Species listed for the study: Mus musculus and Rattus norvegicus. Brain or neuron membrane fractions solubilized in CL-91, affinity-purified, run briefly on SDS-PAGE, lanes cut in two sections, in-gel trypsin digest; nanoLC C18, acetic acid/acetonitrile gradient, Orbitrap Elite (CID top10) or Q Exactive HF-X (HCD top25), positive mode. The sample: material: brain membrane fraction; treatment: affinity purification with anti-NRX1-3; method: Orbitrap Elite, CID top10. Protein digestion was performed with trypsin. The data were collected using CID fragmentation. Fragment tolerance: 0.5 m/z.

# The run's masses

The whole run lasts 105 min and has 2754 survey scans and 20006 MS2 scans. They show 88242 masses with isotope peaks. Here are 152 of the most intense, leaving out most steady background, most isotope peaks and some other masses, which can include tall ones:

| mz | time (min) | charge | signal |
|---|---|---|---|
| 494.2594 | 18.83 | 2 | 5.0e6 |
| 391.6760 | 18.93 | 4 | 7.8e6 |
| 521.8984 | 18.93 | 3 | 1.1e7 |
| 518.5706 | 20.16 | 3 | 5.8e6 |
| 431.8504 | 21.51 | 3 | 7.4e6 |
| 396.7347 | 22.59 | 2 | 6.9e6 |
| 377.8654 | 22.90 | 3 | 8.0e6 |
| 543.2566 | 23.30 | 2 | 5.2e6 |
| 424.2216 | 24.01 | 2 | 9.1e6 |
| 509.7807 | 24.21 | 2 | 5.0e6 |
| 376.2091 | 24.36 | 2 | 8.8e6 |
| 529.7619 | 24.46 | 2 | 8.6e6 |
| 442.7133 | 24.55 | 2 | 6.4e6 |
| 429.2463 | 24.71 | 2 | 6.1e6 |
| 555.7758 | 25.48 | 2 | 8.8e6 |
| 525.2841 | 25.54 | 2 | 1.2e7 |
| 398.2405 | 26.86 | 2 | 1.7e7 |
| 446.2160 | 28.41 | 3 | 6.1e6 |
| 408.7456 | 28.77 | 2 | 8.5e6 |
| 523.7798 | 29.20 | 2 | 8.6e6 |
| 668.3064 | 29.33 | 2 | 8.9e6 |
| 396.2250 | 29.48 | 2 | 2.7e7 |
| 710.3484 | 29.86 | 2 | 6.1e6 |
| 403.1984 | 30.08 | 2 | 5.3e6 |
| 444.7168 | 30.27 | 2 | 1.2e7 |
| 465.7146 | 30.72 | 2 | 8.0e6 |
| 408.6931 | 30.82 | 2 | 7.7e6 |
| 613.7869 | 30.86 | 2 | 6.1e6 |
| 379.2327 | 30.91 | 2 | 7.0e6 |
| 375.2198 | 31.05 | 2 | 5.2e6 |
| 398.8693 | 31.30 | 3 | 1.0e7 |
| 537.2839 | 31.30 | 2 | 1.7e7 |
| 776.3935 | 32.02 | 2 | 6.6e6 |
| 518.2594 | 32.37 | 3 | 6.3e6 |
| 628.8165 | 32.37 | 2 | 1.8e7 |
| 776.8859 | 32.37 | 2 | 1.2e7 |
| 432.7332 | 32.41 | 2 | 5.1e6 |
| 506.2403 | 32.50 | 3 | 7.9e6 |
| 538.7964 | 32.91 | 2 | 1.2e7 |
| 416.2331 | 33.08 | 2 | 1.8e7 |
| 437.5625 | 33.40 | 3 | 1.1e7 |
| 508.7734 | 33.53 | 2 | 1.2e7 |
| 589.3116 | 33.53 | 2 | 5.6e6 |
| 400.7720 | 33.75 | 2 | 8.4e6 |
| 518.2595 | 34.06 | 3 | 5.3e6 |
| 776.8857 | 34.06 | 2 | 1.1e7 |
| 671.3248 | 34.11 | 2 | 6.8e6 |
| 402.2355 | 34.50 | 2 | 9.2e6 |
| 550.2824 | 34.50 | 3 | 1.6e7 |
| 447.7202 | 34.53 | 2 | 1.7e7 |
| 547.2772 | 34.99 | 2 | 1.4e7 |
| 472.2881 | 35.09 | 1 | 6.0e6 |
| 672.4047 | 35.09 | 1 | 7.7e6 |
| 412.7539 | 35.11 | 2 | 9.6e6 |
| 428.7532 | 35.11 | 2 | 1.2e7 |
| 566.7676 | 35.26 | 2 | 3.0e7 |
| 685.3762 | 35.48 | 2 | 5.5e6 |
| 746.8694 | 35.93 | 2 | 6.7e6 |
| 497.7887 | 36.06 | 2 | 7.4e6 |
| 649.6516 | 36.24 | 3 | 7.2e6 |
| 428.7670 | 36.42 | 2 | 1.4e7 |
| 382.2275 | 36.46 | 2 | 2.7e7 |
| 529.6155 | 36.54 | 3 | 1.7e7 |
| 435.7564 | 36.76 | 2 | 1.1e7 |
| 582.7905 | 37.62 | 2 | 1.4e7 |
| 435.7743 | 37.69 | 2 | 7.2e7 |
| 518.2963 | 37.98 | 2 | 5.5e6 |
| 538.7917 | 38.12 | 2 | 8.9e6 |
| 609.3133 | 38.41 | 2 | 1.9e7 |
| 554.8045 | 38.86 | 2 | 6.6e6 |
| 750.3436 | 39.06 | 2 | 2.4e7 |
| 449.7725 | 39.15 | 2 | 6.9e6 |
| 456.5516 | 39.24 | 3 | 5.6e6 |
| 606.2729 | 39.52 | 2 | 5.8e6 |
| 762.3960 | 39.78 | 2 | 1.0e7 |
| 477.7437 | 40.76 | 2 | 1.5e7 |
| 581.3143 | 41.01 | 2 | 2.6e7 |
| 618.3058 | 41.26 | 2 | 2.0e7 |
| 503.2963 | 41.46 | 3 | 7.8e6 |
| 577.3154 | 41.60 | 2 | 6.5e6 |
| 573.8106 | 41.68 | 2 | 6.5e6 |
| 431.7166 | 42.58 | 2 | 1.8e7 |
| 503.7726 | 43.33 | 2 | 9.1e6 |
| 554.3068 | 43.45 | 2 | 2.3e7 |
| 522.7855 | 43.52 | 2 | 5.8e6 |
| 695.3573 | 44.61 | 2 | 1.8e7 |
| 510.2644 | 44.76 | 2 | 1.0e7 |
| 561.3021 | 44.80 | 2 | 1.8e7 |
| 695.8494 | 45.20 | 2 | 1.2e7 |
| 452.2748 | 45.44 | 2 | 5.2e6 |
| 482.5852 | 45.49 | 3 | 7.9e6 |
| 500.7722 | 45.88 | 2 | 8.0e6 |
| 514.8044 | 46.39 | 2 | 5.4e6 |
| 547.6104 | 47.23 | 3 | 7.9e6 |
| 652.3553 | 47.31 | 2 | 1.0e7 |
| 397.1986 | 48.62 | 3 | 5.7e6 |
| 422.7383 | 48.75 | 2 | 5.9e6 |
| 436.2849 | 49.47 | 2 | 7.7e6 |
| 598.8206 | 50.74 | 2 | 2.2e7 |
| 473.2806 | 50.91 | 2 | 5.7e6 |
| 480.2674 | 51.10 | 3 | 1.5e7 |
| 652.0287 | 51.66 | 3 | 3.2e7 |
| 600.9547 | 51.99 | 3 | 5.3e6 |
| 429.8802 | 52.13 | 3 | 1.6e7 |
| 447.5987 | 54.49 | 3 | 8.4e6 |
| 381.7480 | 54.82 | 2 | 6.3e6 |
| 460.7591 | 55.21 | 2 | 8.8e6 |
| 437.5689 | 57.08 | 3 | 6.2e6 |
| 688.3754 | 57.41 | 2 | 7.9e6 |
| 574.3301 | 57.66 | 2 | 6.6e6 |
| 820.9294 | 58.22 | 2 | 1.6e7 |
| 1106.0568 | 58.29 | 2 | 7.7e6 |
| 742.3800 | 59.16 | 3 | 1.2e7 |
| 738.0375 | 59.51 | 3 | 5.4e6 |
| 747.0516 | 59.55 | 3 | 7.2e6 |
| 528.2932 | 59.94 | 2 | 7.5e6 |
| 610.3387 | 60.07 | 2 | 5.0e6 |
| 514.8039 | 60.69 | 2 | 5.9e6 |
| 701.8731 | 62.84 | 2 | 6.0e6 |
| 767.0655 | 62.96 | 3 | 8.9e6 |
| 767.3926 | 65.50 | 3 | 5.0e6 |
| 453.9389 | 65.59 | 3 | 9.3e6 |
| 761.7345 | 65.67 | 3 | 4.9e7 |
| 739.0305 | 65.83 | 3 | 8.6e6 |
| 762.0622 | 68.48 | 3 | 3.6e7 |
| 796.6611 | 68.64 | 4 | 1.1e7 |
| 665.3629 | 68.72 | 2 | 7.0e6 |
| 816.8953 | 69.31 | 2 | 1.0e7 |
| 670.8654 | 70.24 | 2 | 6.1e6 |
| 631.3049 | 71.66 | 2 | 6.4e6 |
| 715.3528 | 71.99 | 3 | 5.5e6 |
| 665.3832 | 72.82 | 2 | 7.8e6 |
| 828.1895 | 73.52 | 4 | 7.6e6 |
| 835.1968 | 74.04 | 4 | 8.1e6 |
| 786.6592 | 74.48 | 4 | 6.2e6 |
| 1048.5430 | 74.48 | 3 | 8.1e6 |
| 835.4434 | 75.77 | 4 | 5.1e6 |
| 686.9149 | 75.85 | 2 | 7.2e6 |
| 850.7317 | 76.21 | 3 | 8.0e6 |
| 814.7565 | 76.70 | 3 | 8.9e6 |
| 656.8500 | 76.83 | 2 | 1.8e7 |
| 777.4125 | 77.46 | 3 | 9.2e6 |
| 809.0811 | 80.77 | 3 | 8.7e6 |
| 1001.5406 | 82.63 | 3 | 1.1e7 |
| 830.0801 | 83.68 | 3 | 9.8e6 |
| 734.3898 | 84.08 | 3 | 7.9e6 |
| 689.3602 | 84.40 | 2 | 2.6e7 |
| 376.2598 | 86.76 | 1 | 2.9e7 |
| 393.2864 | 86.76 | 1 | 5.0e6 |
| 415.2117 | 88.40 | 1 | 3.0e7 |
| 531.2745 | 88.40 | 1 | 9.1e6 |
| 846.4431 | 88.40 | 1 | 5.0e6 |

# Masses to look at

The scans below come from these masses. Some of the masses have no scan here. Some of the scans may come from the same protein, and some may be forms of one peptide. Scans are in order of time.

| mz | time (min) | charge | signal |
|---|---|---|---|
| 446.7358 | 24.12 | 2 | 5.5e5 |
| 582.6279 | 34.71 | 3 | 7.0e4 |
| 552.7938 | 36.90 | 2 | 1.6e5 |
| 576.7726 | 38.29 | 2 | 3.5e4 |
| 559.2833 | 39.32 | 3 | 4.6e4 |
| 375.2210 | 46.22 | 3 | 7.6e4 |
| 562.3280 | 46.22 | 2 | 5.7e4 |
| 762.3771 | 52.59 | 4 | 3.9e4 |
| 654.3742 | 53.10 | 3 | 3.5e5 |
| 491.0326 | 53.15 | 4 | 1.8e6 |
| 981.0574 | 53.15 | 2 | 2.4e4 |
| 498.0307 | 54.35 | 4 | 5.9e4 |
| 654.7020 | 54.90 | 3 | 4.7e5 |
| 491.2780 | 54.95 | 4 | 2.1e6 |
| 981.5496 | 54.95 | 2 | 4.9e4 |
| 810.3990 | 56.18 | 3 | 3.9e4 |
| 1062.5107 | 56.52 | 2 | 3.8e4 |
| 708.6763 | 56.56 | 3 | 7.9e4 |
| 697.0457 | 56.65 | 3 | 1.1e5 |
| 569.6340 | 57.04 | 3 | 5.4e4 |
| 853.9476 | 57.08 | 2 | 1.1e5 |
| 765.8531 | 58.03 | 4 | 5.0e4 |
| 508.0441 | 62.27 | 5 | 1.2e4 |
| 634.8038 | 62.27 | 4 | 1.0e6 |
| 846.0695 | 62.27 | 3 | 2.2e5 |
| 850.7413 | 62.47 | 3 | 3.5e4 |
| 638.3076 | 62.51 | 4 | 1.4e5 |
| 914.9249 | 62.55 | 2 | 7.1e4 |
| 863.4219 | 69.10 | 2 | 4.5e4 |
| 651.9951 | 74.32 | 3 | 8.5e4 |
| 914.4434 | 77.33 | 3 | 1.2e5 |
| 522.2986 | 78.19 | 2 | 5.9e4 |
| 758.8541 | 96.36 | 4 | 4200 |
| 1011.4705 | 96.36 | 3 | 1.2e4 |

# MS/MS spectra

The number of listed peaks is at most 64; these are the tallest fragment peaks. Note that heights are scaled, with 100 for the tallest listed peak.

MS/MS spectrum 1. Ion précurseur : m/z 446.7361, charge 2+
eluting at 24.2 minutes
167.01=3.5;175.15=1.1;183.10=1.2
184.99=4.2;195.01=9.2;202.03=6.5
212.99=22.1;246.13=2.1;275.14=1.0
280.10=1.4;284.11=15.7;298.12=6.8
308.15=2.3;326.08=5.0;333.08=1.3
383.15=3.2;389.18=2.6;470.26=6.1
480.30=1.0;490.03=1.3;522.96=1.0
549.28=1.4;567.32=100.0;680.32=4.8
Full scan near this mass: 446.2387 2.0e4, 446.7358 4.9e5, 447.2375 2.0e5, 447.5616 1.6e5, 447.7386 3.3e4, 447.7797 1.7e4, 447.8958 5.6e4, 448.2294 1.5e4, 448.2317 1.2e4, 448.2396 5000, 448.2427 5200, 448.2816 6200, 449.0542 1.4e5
Annotated peaks: 246.13 (y2 +AR), 383.15 (y3 +H), 470.26 (y4 +S), 567.32 (y5 +P), 284.11 (y5^2), 680.32 (y6 +L), 389.18 (y7^2 +P), 212.99 (b2 +[Formyl]-SP), 326.08 (b3 +L), 549.28 (y5-H2O), 195.01 (b2-H2O), 308.15 (b3-H2O), 184.99 (a2), 298.12 (a3)
Possible peptides:
* [Formyl]-SPLPSHAR, weak
* S[Formyl]PLPSHAR, weak
The peaks do not settle the modification site.
Protein: Isoform 4 of Myelin basic protein (Mbp, P04370-4) (or a close relative)

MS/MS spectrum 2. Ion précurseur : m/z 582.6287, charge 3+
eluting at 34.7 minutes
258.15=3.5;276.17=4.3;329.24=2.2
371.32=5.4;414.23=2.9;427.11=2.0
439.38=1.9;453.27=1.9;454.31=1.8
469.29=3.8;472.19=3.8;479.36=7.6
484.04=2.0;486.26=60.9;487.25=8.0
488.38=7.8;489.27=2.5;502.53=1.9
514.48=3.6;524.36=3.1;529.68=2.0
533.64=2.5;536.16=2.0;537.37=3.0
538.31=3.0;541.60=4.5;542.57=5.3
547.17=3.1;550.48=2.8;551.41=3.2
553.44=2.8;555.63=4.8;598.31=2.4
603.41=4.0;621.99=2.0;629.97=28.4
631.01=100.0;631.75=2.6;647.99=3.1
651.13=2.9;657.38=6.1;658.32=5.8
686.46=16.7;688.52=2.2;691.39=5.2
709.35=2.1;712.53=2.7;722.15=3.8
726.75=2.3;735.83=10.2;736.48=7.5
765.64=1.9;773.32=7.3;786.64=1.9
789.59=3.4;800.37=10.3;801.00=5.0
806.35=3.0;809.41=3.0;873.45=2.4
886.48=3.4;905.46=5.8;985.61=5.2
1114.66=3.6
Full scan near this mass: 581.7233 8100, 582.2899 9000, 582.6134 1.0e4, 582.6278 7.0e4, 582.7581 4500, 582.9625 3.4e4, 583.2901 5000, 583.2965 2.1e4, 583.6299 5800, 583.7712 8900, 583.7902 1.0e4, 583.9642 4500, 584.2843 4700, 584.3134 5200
Annotated peaks: 276.17 (y2 +EK), 603.41 (y5 +DIV), 789.59 (y7 +AD), 631.01 (y11^2), 688.52 (y12^2 +D), 371.32 (b3 +RVD), 486.26 (b4 +D), 479.36 (b8^2), 629.97 (b11^2 +ADD), 686.46 (b12^2 +I), 735.83 (b13^2 +V), 800.37 (b14^2 +E), 258.15 (y2-H2O), 886.48 (y8-H2O), 469.29 (b4-NH3), 487.25 (b4 isotope)
Possible peptides:
* RVDDTRVDADDIVEK, very strong
Protein: EEIG family member 2 (Eeig2, Q8BQS4)

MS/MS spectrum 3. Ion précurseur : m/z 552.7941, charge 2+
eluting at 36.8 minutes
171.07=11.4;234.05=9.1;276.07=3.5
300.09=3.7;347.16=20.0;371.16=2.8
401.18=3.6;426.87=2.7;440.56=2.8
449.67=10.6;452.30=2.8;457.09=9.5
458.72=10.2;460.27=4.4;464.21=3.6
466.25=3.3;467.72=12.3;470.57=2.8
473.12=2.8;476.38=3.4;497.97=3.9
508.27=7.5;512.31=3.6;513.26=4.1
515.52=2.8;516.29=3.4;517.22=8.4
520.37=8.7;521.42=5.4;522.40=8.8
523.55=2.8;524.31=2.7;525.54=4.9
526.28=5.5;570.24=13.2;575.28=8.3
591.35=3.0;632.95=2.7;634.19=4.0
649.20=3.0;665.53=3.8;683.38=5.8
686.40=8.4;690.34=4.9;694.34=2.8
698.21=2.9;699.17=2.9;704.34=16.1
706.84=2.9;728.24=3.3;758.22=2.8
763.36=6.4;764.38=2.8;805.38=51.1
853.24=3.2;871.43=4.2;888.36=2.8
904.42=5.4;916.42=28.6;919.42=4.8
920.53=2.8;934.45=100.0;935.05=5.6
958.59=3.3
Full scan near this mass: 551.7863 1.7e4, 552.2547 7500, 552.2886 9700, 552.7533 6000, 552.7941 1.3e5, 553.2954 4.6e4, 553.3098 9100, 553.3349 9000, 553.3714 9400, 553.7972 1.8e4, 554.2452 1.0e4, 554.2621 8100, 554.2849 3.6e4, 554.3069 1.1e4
Annotated peaks: 234.05 (y2 +SK), 347.16 (y3 +I), 460.27 (y4 +I), 575.28 (y5 +D), 704.34 (y6 +T[Formyl]), 805.38 (y7 +T), 934.45 (y8 +E), 467.72 (y8^2), 517.22 (y9^2 +V), 171.07 (b2 +AV), 300.09 (b3 +E), 401.18 (b4 +T), 758.22 (b7 +T[Formyl]DI), 871.43 (b8 +I), 686.40 (y6-H2O), 916.42 (y8-H2O), 458.72 (y8-H2O^2)
Possible peptides:
* AVETT[Formyl]DIISK, strong
Protein: Serine/threonine-protein phosphatase PGAM5, mitochondrial (Pgam5, Q8BX10)

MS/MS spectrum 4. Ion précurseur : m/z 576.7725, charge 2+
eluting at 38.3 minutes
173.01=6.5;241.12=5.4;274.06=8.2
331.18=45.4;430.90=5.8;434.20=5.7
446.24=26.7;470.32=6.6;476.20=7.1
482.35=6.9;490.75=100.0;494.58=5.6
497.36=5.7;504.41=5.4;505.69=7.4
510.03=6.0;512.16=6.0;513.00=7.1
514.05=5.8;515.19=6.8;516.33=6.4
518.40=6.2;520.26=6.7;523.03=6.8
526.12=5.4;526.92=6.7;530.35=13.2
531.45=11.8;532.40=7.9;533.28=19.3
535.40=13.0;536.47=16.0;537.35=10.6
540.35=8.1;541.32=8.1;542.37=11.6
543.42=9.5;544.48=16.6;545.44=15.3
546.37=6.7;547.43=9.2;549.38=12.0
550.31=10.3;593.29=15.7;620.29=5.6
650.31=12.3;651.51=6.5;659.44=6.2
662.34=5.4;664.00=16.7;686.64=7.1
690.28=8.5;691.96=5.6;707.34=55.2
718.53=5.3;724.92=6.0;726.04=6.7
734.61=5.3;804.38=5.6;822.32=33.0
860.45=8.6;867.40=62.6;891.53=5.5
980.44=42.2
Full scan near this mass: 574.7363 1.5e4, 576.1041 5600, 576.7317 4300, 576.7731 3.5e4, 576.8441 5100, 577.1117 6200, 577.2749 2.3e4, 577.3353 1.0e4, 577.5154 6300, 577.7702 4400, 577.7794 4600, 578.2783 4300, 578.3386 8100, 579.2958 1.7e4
Annotated peaks: 331.18 (y3 +PSK), 593.29 (y5 +FD), 707.34 (y6 +N), 867.40 (y7 +C[Carbamidomethyl]), 434.20 (y7^2), 980.44 (y8 +L), 490.75 (y8^2), 173.01 (b2 +TA), 822.32 (b7), 804.38 (b7-H2O), 446.24 (y4 or b4), 690.28 (b6-NH3 or y6-NH3)
Possible peptides:
* TALC[Carbamidomethyl]NFDPSK, very strong
Protein: Neurexophilin-2 (Nxph2, Q61199)

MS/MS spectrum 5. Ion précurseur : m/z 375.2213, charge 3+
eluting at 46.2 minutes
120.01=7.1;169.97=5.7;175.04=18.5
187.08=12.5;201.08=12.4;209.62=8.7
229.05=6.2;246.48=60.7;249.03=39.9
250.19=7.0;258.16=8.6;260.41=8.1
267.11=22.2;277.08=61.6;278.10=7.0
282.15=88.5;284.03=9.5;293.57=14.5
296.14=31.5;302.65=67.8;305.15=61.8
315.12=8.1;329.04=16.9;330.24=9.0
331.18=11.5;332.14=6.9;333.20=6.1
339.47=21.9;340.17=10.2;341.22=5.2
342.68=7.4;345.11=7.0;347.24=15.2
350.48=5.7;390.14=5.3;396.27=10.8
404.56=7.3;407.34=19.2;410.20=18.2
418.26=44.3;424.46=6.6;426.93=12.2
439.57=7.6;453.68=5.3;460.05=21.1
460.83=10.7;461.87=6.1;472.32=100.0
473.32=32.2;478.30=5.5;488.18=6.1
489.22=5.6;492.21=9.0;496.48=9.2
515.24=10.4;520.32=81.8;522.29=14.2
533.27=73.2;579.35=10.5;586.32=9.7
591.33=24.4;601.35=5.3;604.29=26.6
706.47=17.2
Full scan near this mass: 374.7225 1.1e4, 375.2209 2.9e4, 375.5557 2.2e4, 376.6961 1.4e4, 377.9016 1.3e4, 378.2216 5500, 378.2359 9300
Annotated peaks: 305.15 (y3 +SAK), 418.26 (y4 +L), 209.62 (y4^2), 533.27 (y5 +D), 267.11 (y5^2), 604.29 (y6 +A), 302.65 (y6^2), 407.34 (b4), 520.32 (b5 +I), 591.33 (b6 +A), 296.14 (b6^2), 706.47 (b7 +D), 410.20 (b8^2 +L), 453.68 (b9^2 +S), 201.08 (y2-NH3), 586.32 (y6-H2O)
Possible peptides:
* VHLGIADLSAK, very strong
Protein: EEIG family member 2 (Eeig2, Q8BQS4)

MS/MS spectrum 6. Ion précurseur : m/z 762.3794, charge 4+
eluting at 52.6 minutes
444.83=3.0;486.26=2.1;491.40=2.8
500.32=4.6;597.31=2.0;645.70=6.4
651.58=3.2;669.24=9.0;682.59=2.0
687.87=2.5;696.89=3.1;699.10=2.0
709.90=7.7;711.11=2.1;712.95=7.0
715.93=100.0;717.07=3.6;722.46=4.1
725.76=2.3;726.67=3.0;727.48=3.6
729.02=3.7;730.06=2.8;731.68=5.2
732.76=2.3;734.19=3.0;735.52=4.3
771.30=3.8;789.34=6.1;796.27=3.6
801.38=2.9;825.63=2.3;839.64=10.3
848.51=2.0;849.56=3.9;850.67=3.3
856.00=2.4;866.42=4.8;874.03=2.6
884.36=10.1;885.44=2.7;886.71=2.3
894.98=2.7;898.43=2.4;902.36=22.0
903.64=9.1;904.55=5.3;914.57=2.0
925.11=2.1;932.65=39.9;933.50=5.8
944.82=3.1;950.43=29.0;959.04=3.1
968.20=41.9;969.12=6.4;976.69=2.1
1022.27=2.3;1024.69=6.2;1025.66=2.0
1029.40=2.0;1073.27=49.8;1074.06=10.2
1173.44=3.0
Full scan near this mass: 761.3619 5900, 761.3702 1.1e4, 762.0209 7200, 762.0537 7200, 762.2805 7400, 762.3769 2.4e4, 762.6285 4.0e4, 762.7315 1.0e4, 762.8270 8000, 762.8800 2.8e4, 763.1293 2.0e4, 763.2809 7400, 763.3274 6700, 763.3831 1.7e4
Annotated peaks: 839.64 (y15^2), 903.64 (y16^2 +E), 932.65 (y17^2 +G), 968.20 (y18^2 +A), 1024.69 (y19^2 +I), 1073.27 (y20^2 +P), 715.93 (y20^3), 950.43 (y27^3), 789.34 (b8), 902.36 (b9 +I), 884.36 (b9-H2O or b18-H2O^2)
Possible peptides:
* TPPSTSMSIPIAGESESLEEDRKGGETLK, very strong
Protein: EEIG family member 2 (Eeig2, Q8BQS4)

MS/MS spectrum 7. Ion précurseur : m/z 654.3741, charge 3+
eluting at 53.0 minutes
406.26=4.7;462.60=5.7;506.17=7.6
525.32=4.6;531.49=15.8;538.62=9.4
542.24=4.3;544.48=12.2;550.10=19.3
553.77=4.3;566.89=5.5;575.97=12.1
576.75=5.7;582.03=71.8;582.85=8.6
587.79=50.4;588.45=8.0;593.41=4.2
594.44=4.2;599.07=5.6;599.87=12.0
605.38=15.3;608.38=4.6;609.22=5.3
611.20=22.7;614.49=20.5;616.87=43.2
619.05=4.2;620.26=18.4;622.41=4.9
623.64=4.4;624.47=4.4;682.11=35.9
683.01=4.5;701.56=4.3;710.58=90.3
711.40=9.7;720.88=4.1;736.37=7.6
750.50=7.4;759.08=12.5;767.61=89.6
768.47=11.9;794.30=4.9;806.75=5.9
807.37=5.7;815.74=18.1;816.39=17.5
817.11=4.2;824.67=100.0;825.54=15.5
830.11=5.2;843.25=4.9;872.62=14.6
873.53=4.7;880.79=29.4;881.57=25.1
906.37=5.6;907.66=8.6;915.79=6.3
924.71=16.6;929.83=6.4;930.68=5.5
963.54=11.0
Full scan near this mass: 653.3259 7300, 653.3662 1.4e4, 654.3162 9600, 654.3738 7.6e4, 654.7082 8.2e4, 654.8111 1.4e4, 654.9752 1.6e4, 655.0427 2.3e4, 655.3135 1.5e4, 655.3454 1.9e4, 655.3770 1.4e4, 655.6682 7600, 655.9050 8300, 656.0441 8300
Annotated peaks: 531.49 (y9^2), 582.03 (y10^2 +T), 710.58 (y13^2 +GSI), 767.61 (y14^2 +N), 824.67 (y15^2 +N), 550.10 (y15^3), 587.79 (y16^3 +L), 542.24 (b5), 575.97 (b11^2), 682.11 (y12^2 or b13^2), 924.71 (y8 or y17^2)
Possible peptides:
* LSLNNGSITHLVIRPNGR, very strong
Protein: Serine/threonine-protein phosphatase PGAM5, mitochondrial (Pgam5, Q8BX10)

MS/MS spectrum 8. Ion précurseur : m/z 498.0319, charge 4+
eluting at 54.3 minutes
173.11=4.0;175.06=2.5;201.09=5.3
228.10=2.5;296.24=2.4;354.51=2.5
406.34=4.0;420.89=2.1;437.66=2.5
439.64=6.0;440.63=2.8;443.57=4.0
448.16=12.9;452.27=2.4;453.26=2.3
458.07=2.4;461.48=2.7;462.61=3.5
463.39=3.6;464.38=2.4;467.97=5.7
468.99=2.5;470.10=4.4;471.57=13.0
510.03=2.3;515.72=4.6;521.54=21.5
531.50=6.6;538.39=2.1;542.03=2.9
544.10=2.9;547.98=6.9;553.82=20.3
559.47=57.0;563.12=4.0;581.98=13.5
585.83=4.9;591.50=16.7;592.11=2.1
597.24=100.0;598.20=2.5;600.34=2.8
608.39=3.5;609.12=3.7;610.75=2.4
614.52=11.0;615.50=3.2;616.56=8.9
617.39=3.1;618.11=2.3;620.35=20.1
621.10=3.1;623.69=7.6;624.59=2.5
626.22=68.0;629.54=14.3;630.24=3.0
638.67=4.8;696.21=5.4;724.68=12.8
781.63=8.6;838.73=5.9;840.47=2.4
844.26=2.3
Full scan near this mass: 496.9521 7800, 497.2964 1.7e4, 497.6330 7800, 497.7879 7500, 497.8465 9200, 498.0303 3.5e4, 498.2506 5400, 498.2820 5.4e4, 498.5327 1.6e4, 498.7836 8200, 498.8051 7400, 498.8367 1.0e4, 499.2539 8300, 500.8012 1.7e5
Compared with scan 7, the neutral mass is about 28.00 Da heavier. Recurring here: scan 7's y10^2. Shifted by that mass, divided by the ion's charge: that scan's y13^2 to 724.68, y14^2 to 781.63, y15^3 to 559.47, y16^3 to 597.24.
Annotated peaks: 175.06 (y1 +R), 581.98 (y10^2), 724.68 (y13^2 +GS[Formyl]I), 781.63 (y14^2 +N), 521.54 (y14^3), 559.47 (y15^3 +N), 597.24 (y16^3 +L), 626.22 (y17^3 +S), 201.09 (b2 +LS), 629.54 (y11-H2O^2), 296.24 (b3-H2O), 173.11 (a2), 620.35 (y17-H2O^3 or y17-NH3^3)
Possible peptides:
* LSLNNGS[Formyl]ITHLVIRPNGR, strong
Protein: Serine/threonine-protein phosphatase PGAM5, mitochondrial (Pgam5, Q8BX10)

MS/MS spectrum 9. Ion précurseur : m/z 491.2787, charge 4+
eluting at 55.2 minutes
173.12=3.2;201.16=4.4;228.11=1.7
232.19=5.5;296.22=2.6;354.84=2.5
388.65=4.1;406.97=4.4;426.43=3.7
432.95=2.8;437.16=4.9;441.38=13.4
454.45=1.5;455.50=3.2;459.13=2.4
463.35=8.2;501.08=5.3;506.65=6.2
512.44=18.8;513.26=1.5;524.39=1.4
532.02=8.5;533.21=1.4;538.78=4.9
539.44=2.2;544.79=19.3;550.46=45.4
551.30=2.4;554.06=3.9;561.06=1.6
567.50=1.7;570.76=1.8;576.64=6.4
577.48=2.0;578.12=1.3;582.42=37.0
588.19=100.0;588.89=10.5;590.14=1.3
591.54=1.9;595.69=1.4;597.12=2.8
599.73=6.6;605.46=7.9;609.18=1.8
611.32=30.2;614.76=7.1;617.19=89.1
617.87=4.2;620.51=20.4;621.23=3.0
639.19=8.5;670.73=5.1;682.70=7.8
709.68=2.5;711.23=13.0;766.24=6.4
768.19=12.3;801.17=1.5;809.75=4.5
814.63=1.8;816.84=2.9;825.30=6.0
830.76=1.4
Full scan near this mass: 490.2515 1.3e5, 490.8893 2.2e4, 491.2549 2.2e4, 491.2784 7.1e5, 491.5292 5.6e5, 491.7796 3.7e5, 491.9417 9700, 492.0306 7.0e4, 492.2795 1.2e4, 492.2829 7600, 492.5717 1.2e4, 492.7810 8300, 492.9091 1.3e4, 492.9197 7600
Against scan 7, this peptide measures about 0.99 Da heavier. The peaks in common include that scan's y10^2, y15^3 and y16^3.
Annotated peaks: 232.19 (y2 +GR), 463.35 (y8^2), 532.02 (y9^2 +H), 582.42 (y10^2 +T), 639.19 (y11^2 +I), 711.23 (y13^2 +GS), 768.19 (y14^2 +N), 512.44 (y14^3), 550.46 (y15^3 +N), 588.19 (y16^3 +L), 617.19 (y17^3 +S), 201.16 (b2 +LS), 296.22 (b3-H2O), 173.12 (a2)
Possible peptides:
* LSLNNGSITHLVIRPN[Deamidated]GR, strong
Protein: Serine/threonine-protein phosphatase PGAM5, mitochondrial (Pgam5, Q8BX10)

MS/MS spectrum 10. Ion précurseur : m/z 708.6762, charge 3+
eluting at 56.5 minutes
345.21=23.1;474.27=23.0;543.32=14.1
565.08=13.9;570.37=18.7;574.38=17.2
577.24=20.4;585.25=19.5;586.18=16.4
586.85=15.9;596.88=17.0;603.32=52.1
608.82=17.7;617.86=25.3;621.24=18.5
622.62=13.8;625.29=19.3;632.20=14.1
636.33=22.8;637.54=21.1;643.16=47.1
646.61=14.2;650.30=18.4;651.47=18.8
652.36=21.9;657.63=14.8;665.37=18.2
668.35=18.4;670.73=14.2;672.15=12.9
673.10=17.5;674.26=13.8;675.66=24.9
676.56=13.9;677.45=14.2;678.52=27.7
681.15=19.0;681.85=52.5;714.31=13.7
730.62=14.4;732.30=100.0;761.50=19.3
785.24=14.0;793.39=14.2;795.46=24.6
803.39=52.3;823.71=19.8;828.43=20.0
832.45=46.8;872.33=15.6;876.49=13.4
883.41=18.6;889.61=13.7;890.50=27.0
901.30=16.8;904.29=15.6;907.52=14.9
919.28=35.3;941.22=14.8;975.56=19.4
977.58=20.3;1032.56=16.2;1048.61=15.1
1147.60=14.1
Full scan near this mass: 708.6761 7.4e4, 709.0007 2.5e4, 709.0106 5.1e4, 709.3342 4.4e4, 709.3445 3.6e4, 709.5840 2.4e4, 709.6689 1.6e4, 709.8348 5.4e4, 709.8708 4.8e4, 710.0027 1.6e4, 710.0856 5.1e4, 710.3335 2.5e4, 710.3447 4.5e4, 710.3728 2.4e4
Annotated peaks: 345.21 (y3 +GLR), 474.27 (y4 +E), 603.32 (y5 +E), 732.30 (y6 +E), 803.39 (y7 +A), 570.37 (b5), 832.45 (b7 +DF), 1032.56 (b9 +SL), 1147.60 (b10 +D), 574.38 (b10^2), 617.86 (b11^2 +S), 761.50 (b14^2 +SAE), 919.28 (b17^2 +EEG), 975.56 (b18^2 +L), 585.25 (y5-H2O), 714.31 (y6-H2O), 668.35 (b6-NH3), 890.50 (y8 or b16^2)
Possible peptides:
* ILQSQDFSLDSSAEEEGLR, very strong
Protein: EEIG family member 2 (Eeig2, Q8BQS4)

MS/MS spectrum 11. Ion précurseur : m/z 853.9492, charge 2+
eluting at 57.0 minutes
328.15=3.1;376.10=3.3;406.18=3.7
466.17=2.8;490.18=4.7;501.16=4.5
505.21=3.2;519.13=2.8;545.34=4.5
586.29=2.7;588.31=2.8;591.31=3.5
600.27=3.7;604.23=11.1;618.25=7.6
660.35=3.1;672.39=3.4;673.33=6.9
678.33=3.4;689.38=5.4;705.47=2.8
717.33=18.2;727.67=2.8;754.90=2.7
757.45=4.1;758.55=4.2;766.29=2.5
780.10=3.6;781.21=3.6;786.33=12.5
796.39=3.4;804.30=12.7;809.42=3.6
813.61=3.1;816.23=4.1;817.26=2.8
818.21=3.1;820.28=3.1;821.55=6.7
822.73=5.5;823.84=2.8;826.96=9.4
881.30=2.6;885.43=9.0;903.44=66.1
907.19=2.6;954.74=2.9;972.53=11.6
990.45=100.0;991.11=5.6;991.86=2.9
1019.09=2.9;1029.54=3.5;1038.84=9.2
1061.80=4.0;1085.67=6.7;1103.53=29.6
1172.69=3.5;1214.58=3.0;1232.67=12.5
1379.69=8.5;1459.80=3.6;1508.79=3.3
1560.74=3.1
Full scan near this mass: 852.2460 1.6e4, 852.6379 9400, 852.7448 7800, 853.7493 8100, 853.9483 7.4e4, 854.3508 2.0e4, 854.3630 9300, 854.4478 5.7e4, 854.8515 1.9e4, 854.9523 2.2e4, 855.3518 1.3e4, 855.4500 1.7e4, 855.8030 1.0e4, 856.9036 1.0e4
Annotated peaks: 490.18 (y4), 591.31 (y5 +T), 678.33 (y6 +S), 903.44 (y8 +PQ), 990.45 (y9 +S), 1103.53 (y10 +I), 1232.67 (y11 +E), 1379.69 (y12 +F), 1508.79 (y13 +E), 754.90 (y13^2), 328.15 (b3 +VVE), 604.23 (b5 +FE), 717.33 (b6 +I), 804.30 (b7 +S), 1029.54 (b9 +PQ), 1459.80 (b13), 1560.74 (b14 +T), 660.35 (y6-H2O), 885.43 (y8-H2O), 972.53 (y9-H2O), 1214.58 (y11-H2O), 586.29 (b5-H2O), 786.33 (b7-H2O), 689.38 (a6)
Possible peptides:
* VVEFEISPQSTLETK, very strong
Protein: Neurexophilin-2 (Nxph2, Q61199)

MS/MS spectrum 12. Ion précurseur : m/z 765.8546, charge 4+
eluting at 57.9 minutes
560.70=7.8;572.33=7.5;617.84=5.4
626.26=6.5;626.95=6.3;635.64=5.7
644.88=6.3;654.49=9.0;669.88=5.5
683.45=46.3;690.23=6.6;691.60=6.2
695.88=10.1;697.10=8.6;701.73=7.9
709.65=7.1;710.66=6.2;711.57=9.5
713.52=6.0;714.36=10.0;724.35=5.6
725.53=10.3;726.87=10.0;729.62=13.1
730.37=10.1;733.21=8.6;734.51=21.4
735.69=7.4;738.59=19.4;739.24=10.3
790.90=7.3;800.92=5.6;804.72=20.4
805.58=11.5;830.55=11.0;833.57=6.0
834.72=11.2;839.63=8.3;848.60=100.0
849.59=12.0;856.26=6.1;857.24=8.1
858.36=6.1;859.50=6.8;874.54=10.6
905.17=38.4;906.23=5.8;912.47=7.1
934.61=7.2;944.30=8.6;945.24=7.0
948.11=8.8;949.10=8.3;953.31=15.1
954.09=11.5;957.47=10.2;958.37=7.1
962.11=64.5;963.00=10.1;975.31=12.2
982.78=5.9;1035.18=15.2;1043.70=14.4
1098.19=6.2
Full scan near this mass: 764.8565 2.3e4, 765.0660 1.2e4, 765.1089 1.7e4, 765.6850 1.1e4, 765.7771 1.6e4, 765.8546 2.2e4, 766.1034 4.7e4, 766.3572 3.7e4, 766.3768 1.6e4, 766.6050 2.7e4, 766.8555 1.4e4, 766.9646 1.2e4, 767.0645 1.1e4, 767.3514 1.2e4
Annotated peaks: no ion series assigned
Possible peptides: none found

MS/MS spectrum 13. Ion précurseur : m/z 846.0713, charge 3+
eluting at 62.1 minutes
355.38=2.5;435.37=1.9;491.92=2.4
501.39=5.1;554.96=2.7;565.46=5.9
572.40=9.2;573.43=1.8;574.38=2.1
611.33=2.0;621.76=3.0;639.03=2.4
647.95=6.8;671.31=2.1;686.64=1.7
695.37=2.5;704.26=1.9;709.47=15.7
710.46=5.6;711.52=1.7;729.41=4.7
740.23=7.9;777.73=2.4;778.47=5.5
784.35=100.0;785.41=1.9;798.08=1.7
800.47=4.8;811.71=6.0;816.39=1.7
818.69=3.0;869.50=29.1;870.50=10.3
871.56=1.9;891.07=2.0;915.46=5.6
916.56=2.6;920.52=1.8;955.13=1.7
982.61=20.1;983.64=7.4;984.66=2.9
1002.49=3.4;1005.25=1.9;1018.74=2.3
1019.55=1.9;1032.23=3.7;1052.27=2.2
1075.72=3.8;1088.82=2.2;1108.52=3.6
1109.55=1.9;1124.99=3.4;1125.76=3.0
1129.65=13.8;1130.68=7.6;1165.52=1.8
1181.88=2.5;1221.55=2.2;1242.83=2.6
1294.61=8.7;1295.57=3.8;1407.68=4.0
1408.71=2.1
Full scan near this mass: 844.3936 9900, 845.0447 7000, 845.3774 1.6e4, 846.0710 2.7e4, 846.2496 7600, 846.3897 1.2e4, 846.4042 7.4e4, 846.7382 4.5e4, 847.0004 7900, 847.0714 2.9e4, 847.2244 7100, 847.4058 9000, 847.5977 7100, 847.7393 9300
Annotated peaks: 501.39 (y4), 572.40 (y5 +A), 709.47 (y6 +H), 355.38 (y6^2), 869.50 (y7 +C[Carbamidomethyl]), 982.61 (y8 +I), 491.92 (y8^2), 1129.65 (y9 +F), 565.46 (y9^2), 1242.83 (y10 +I), 811.71 (y13^2 +SYE), 784.35 (y19^3), 671.31 (b6), 800.47 (b7 +E), 915.46 (b8 +D), 1002.49 (b9 +S), 1165.52 (b10 +Y), 1294.61 (b11 +E), 647.95 (b11^2), 1407.68 (b12 +I), 1018.74 (b17^2), 1075.72 (b18^2 +N), 1124.99 (b19^2 +V), 695.37 (b12-H2O^2), 573.43 (y5 isotope), 710.46 (y6 isotope), 870.50 (y7 isotope), 916.56 (b8 isotope), 983.64 (y8 isotope), 1130.68 (y9 isotope), 1295.57 (b11 isotope), 1408.71 (b12 isotope)
Possible peptides:
* ADARQEEDSYEIFIC[Carbamidomethyl]HANVIR, very strong
Protein: Serine/threonine-protein phosphatase PGAM5, mitochondrial (Pgam5, Q8BX10)

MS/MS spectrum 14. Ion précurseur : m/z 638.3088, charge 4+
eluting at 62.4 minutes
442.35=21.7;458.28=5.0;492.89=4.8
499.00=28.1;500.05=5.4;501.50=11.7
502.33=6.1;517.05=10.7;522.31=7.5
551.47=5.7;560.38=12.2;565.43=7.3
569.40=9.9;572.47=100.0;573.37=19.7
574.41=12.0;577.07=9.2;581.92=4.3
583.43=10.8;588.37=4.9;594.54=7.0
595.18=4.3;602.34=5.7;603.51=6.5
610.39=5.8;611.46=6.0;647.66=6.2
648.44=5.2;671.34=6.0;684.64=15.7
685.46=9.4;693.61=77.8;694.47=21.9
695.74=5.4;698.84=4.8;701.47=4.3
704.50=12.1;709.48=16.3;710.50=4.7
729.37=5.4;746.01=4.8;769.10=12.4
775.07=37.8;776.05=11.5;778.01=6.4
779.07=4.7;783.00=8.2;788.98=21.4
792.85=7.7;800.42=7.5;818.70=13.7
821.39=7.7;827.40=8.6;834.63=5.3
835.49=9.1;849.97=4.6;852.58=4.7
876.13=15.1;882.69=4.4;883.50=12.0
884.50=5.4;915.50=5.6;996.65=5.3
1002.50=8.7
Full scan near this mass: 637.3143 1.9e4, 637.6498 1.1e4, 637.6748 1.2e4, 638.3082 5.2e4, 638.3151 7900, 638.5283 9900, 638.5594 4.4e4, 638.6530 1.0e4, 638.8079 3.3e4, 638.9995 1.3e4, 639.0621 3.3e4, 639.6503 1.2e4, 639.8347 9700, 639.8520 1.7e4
Against scan 13, this peptide measures about 14.01 Da heavier. The peaks in common include scan 13's b6, b7, b8, b9, y4, y5 and y6. Moved by the same mass, divided by the ion's charge: that scan's y7 to 883.50, y8 to 996.65, y8^2 to 499.00, y13^2 to 818.70, y19^3 to 788.98.
Annotated peaks: 501.50 (y4), 572.47 (y5 +A), 709.48 (y6 +H), 883.50 (y7 +C[Propionamide]), 442.35 (y7^2), 996.65 (y8 +I), 499.00 (y8^2), 693.61 (y11^2 +EIF), 775.07 (y12^2 +Y), 818.70 (y13^2 +S), 876.13 (y14^2 +D), 788.98 (y19^3), 827.40 (y20^3 +D), 671.34 (b6), 800.42 (b7 +E), 915.50 (b8 +D), 1002.50 (b9 +S), 583.43 (b10^2 +Y), 704.50 (b12^2 +EI), 778.01 (b13^2 +F), 834.63 (b14^2 +I), 769.10 (b13-H2O^2), 573.37 (y5 isotope), 710.50 (y6 isotope), 884.50 (y7 isotope)
Possible peptides:
* ADARQEEDSYEIFIC[Propionamide]HANVIR, strong
Protein: Serine/threonine-protein phosphatase PGAM5, mitochondrial (Pgam5, Q8BX10)

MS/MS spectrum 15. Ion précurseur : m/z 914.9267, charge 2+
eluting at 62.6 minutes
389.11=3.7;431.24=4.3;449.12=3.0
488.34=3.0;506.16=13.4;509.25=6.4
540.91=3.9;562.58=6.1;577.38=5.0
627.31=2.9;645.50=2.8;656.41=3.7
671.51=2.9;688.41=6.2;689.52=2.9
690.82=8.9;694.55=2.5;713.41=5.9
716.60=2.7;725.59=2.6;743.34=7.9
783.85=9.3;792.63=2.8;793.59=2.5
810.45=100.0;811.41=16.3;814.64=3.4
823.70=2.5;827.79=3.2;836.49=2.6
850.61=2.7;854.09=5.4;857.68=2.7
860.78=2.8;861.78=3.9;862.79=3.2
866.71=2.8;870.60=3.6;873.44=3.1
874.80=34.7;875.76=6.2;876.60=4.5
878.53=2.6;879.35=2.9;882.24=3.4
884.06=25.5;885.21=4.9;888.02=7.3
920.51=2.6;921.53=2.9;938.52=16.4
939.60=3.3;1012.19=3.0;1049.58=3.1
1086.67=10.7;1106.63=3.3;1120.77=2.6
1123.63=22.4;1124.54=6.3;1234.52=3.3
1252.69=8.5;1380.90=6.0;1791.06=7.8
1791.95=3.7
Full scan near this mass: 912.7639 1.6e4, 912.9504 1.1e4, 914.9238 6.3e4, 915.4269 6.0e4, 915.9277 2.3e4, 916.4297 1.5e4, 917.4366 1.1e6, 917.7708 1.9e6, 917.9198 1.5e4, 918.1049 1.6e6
Annotated peaks: 509.25 (y5), 656.41 (y6 +F), 713.41 (y7 +G), 810.45 (y8 +P), 938.52 (y9 +K), 1123.63 (y11 +GQ), 1252.69 (y12 +E), 690.82 (y14^2 +GA), 783.85 (y15^2 +W), 449.12 (b3 +[Formyl]-FSW), 506.16 (b4 +G), 577.38 (b5 +A), 920.51 (y9-H2O), 921.53 (y9-NH3), 1049.58 (y10-NH3), 1106.63 (y11-NH3), 431.24 (b3-H2O), 488.34 (b4-H2O), 688.41 (b6-H2O), 873.44 (b8-H2O), 689.52 (b6-H2O isotope), 811.41 (y8 isotope), 939.60 (y9 isotope), 1124.54 (y11 isotope)
Possible peptides:
* [Formyl]-FSWGAEGQKPGFGYGGR, moderate
* FS[Formyl]WGAEGQKPGFGYGGR, very weak
The peaks do not settle the modification site.
Protein: Isoform 4 of Myelin basic protein (Mbp, P04370-4) (or a close relative)

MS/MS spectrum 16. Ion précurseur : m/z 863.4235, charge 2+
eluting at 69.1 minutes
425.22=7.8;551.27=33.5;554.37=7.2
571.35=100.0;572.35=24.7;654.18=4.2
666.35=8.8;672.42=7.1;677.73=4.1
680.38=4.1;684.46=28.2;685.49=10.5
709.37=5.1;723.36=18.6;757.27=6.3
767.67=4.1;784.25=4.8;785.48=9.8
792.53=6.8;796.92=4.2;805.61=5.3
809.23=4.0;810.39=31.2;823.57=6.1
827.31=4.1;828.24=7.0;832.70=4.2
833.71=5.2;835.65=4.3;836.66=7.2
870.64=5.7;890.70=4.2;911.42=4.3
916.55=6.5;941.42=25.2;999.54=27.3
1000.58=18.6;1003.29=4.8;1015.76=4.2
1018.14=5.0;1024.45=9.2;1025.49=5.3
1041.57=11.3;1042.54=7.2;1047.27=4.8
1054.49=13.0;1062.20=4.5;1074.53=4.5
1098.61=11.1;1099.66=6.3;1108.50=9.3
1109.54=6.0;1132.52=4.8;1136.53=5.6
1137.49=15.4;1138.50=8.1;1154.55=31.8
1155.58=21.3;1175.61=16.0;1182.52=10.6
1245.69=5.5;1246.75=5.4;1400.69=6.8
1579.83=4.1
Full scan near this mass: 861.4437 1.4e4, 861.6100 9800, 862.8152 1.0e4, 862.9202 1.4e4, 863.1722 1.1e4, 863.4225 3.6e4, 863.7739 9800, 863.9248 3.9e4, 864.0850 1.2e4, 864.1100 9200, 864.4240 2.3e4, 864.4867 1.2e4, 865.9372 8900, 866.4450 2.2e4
Annotated peaks: 551.27 (y4), 666.35 (y5 +D), 723.36 (y6 +G), 810.39 (y7 +S), 941.42 (y8 +M), 1054.49 (y9 +L), 1182.52 (y10 +Q), 1400.69 (y12 +SM), 672.42 (b6), 785.48 (b7 +L), 916.55 (b8 +M), 1175.61 (b11 +SGD), 1579.83 (b14 +PC[Carbamidomethyl]F)
Possible peptides:
* VLISMQLMSGDPC[Carbamidomethyl]FK, very strong
Protein: EEIG family member 2 (Eeig2, Q8BQS4)

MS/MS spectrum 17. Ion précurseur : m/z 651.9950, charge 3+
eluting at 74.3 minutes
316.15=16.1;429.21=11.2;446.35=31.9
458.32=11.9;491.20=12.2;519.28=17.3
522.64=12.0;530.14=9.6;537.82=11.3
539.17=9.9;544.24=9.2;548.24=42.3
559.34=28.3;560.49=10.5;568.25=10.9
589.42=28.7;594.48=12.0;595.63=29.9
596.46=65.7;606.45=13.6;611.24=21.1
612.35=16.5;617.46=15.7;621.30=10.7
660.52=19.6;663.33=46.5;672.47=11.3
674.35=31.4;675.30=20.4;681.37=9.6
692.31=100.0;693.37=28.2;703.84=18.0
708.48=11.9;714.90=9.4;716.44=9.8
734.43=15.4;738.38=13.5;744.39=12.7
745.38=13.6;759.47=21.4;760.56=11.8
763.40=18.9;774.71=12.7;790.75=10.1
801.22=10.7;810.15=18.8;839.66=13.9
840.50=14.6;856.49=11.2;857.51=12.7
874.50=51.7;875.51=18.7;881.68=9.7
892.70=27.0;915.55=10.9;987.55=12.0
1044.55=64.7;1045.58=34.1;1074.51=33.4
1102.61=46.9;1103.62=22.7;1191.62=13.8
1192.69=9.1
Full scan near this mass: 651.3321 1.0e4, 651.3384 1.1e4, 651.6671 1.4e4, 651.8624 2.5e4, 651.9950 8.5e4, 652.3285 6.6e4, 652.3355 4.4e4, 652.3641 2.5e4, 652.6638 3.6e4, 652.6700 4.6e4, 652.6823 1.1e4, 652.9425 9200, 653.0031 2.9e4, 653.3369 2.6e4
Annotated peaks: 491.20 (y4), 548.24 (y5 +G), 692.31 (y7 +GS), 763.40 (y8 +A), 892.70 (y17^2), 617.46 (b6), 915.55 (b9 +NLA), 458.32 (b9^2), 1044.55 (b10 +E), 1191.62 (b11 +F), 596.46 (b11^2), 703.84 (b14^2 +AGS), 745.38 (y8-H2O), 660.52 (b13^2 or y13-H2O^2), 693.37 (y7 isotope), 1045.58 (b10 isotope), 1192.69 (b11 isotope)
Possible peptides:
* LGFADLNLAEFAGSGNTTR, very strong
Protein: EEIG family member 2 (Eeig2, Q8BQS4)

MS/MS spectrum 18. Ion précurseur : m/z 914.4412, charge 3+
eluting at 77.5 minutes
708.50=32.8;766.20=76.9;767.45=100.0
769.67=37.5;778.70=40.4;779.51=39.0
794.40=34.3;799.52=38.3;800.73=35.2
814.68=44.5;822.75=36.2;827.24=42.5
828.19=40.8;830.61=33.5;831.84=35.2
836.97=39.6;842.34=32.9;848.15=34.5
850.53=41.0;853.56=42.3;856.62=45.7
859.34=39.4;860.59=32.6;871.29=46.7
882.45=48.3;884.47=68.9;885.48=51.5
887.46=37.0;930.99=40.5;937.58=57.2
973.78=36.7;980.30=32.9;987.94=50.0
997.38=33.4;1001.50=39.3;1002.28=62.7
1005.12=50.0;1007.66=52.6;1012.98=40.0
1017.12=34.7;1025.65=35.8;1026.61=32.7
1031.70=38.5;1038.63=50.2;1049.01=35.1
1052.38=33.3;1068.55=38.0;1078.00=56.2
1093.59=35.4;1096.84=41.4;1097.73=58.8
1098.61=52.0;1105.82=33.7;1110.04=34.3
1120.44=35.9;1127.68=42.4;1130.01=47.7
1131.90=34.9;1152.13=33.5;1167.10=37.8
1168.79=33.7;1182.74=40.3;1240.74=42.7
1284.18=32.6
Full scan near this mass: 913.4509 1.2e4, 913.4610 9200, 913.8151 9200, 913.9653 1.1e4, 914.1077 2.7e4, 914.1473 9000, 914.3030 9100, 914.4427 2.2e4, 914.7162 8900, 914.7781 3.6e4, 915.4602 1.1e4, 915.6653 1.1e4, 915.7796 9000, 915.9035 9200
Annotated peaks: 767.45 (y7), 937.58 (y9 +GI), 1097.73 (y10 +C[Carbamidomethyl]), 1038.63 (b18^2), 1167.10 (b21^2 +SVA), 1240.74 (b22^2 +F), 1284.18 (b23^2 +S), 1098.61 (y10 isotope)
Possible peptides:
* ADQELLMYSHDN[Deamidated]IIC[Carbamidomethyl]GITSVAFSR, very weak
* ADQ[Deamidated]ELLMYSHDNIIC[Carbamidomethyl]GITSVAFSR, very weak
The peaks do not settle the modification site.
Protein: Guanine nucleotide-binding protein G(I)/G(S)/G(T) subunit beta-2 (Gnb2, P62880), if the peptide is right

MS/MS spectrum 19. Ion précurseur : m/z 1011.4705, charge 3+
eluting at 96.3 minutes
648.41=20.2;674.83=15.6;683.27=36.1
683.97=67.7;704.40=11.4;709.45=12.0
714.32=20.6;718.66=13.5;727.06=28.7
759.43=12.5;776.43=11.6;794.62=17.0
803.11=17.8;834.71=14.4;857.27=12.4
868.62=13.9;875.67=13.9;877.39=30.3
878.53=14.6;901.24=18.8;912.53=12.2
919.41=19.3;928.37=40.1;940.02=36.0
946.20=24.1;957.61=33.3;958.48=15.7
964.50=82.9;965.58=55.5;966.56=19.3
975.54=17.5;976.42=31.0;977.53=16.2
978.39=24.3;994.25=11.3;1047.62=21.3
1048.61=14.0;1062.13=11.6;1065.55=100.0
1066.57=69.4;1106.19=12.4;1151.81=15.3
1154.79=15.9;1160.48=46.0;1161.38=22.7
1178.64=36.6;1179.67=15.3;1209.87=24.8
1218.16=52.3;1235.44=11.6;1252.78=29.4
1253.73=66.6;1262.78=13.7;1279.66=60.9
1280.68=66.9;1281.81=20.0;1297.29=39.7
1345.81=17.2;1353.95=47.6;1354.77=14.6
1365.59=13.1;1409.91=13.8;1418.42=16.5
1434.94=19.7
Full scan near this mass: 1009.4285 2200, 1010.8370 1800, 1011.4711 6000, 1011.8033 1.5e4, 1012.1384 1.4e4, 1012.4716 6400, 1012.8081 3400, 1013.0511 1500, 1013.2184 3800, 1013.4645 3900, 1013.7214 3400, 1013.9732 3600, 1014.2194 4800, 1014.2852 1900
Annotated peaks: 648.41 (y5), 776.43 (y6 +Q), 964.50 (y8 +ST), 1065.55 (y9 +T), 1178.64 (y10 +L), 1279.66 (y11 +T), 834.71 (y15^2), 1160.48 (y20^2), 1353.95 (y24^2), 714.32 (b7), 1365.59 (b12), 727.06 (b13^2 +S), 928.37 (b17^2), 759.43 (y6-NH3), 868.62 (b16-H2O^2), 877.39 (y7 or b16^2), 975.54 (b18-H2O^2 or b9), 965.58 (y8 isotope), 1066.57 (y9 isotope), 1179.67 (y10 isotope)
Possible peptides:
* TPQNSADC[Carbamidomethyl]TYNLSSTLTLTSTQYNSHK, strong

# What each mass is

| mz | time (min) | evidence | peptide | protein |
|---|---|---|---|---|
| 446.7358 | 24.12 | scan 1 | [Formyl]-SPLPSHAR (site uncertain) | Mbp (or a close relative) |
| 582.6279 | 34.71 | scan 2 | RVDDTRVDADDIVEK | Eeig2 |
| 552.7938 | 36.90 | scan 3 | AVETT[Formyl]DIISK | Pgam5 |
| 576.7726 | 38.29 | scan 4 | TALC[Carbamidomethyl]NFDPSK | Nxph2 |
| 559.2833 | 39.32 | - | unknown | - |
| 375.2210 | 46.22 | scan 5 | VHLGIADLSAK | Eeig2 |
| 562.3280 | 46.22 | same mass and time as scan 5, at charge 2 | VHLGIADLSAK | Eeig2 |
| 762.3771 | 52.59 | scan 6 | TPPSTSMSIPIAGESESLEEDRKGGETLK | Eeig2 |
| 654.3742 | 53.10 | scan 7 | LSLNNGSITHLVIRPNGR | Pgam5 |
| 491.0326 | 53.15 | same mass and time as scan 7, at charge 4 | LSLNNGSITHLVIRPNGR | Pgam5 |
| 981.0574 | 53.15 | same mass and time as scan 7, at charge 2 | LSLNNGSITHLVIRPNGR | Pgam5 |
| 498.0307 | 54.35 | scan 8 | LSLNNGS[Formyl]ITHLVIRPNGR | Pgam5 |
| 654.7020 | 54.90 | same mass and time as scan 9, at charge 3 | LSLNNGSITHLVIRPN[Deamidated]GR | Pgam5 |
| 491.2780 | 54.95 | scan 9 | LSLNNGSITHLVIRPN[Deamidated]GR | Pgam5 |
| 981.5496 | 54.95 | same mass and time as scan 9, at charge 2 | LSLNNGSITHLVIRPN[Deamidated]GR | Pgam5 |
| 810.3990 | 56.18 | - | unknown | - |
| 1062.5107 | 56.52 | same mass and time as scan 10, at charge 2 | ILQSQDFSLDSSAEEEGLR | Eeig2 |
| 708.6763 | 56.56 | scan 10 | ILQSQDFSLDSSAEEEGLR | Eeig2 |
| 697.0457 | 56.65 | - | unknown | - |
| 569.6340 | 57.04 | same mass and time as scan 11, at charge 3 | VVEFEISPQSTLETK | Nxph2 |
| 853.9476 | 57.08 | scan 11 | VVEFEISPQSTLETK | Nxph2 |
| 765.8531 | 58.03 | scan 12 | unknown | - |
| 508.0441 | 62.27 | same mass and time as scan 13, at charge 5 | ADARQEEDSYEIFIC[Carbamidomethyl]HANVIR | Pgam5 |
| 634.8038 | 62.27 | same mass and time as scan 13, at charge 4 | ADARQEEDSYEIFIC[Carbamidomethyl]HANVIR | Pgam5 |
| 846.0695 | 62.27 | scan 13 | ADARQEEDSYEIFIC[Carbamidomethyl]HANVIR | Pgam5 |
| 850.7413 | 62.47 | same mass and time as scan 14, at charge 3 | ADARQEEDSYEIFIC[Propionamide]HANVIR | Pgam5 |
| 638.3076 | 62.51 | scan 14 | ADARQEEDSYEIFIC[Propionamide]HANVIR | Pgam5 |
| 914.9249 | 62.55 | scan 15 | [Formyl]-FSWGAEGQKPGFGYGGR (site uncertain) | Mbp (or a close relative) |
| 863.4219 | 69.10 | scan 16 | VLISMQLMSGDPC[Carbamidomethyl]FK | Eeig2 |
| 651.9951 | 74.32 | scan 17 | LGFADLNLAEFAGSGNTTR | Eeig2 |
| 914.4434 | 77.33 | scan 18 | ADQELLMYSHDN[Deamidated]IIC[Carbamidomethyl]GITSVAFSR (only a guess) | Gnb2, if the peptide is right |
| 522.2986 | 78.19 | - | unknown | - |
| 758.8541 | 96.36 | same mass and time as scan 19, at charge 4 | TPQNSADC[Carbamidomethyl]TYNLSSTLTLTSTQYNSHK | - |
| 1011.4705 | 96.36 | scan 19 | TPQNSADC[Carbamidomethyl]TYNLSSTLTLTSTQYNSHK | - |

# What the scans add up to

- Scans 1 and 15: 2 peptides of Isoform 4 of Myelin basic protein (Mbp, P04370-4). These scans cover residues 66-73 and 138-154 of its 195 residues. Each could also come from a close relative.
- Scans 2, 5, 6, 10, 16 and 17: 6 peptides of EEIG family member 2 (Eeig2, Q8BQS4). These scans cover residues 66-84, 105-159 and 274-307 of its 339 residues.
- Scans 3, 7, 8, 9, 13 and 14: 3 peptides of Serine/threonine-protein phosphatase PGAM5, mitochondrial (Pgam5, Q8BX10). These scans cover residues 152-161, 214-234 and 251-268 of its 288 residues.
- Scans 4 and 11: 2 peptides of Neurexophilin-2 (Nxph2, Q61199). These scans cover residues 163-177 and 197-206 of its 261 residues.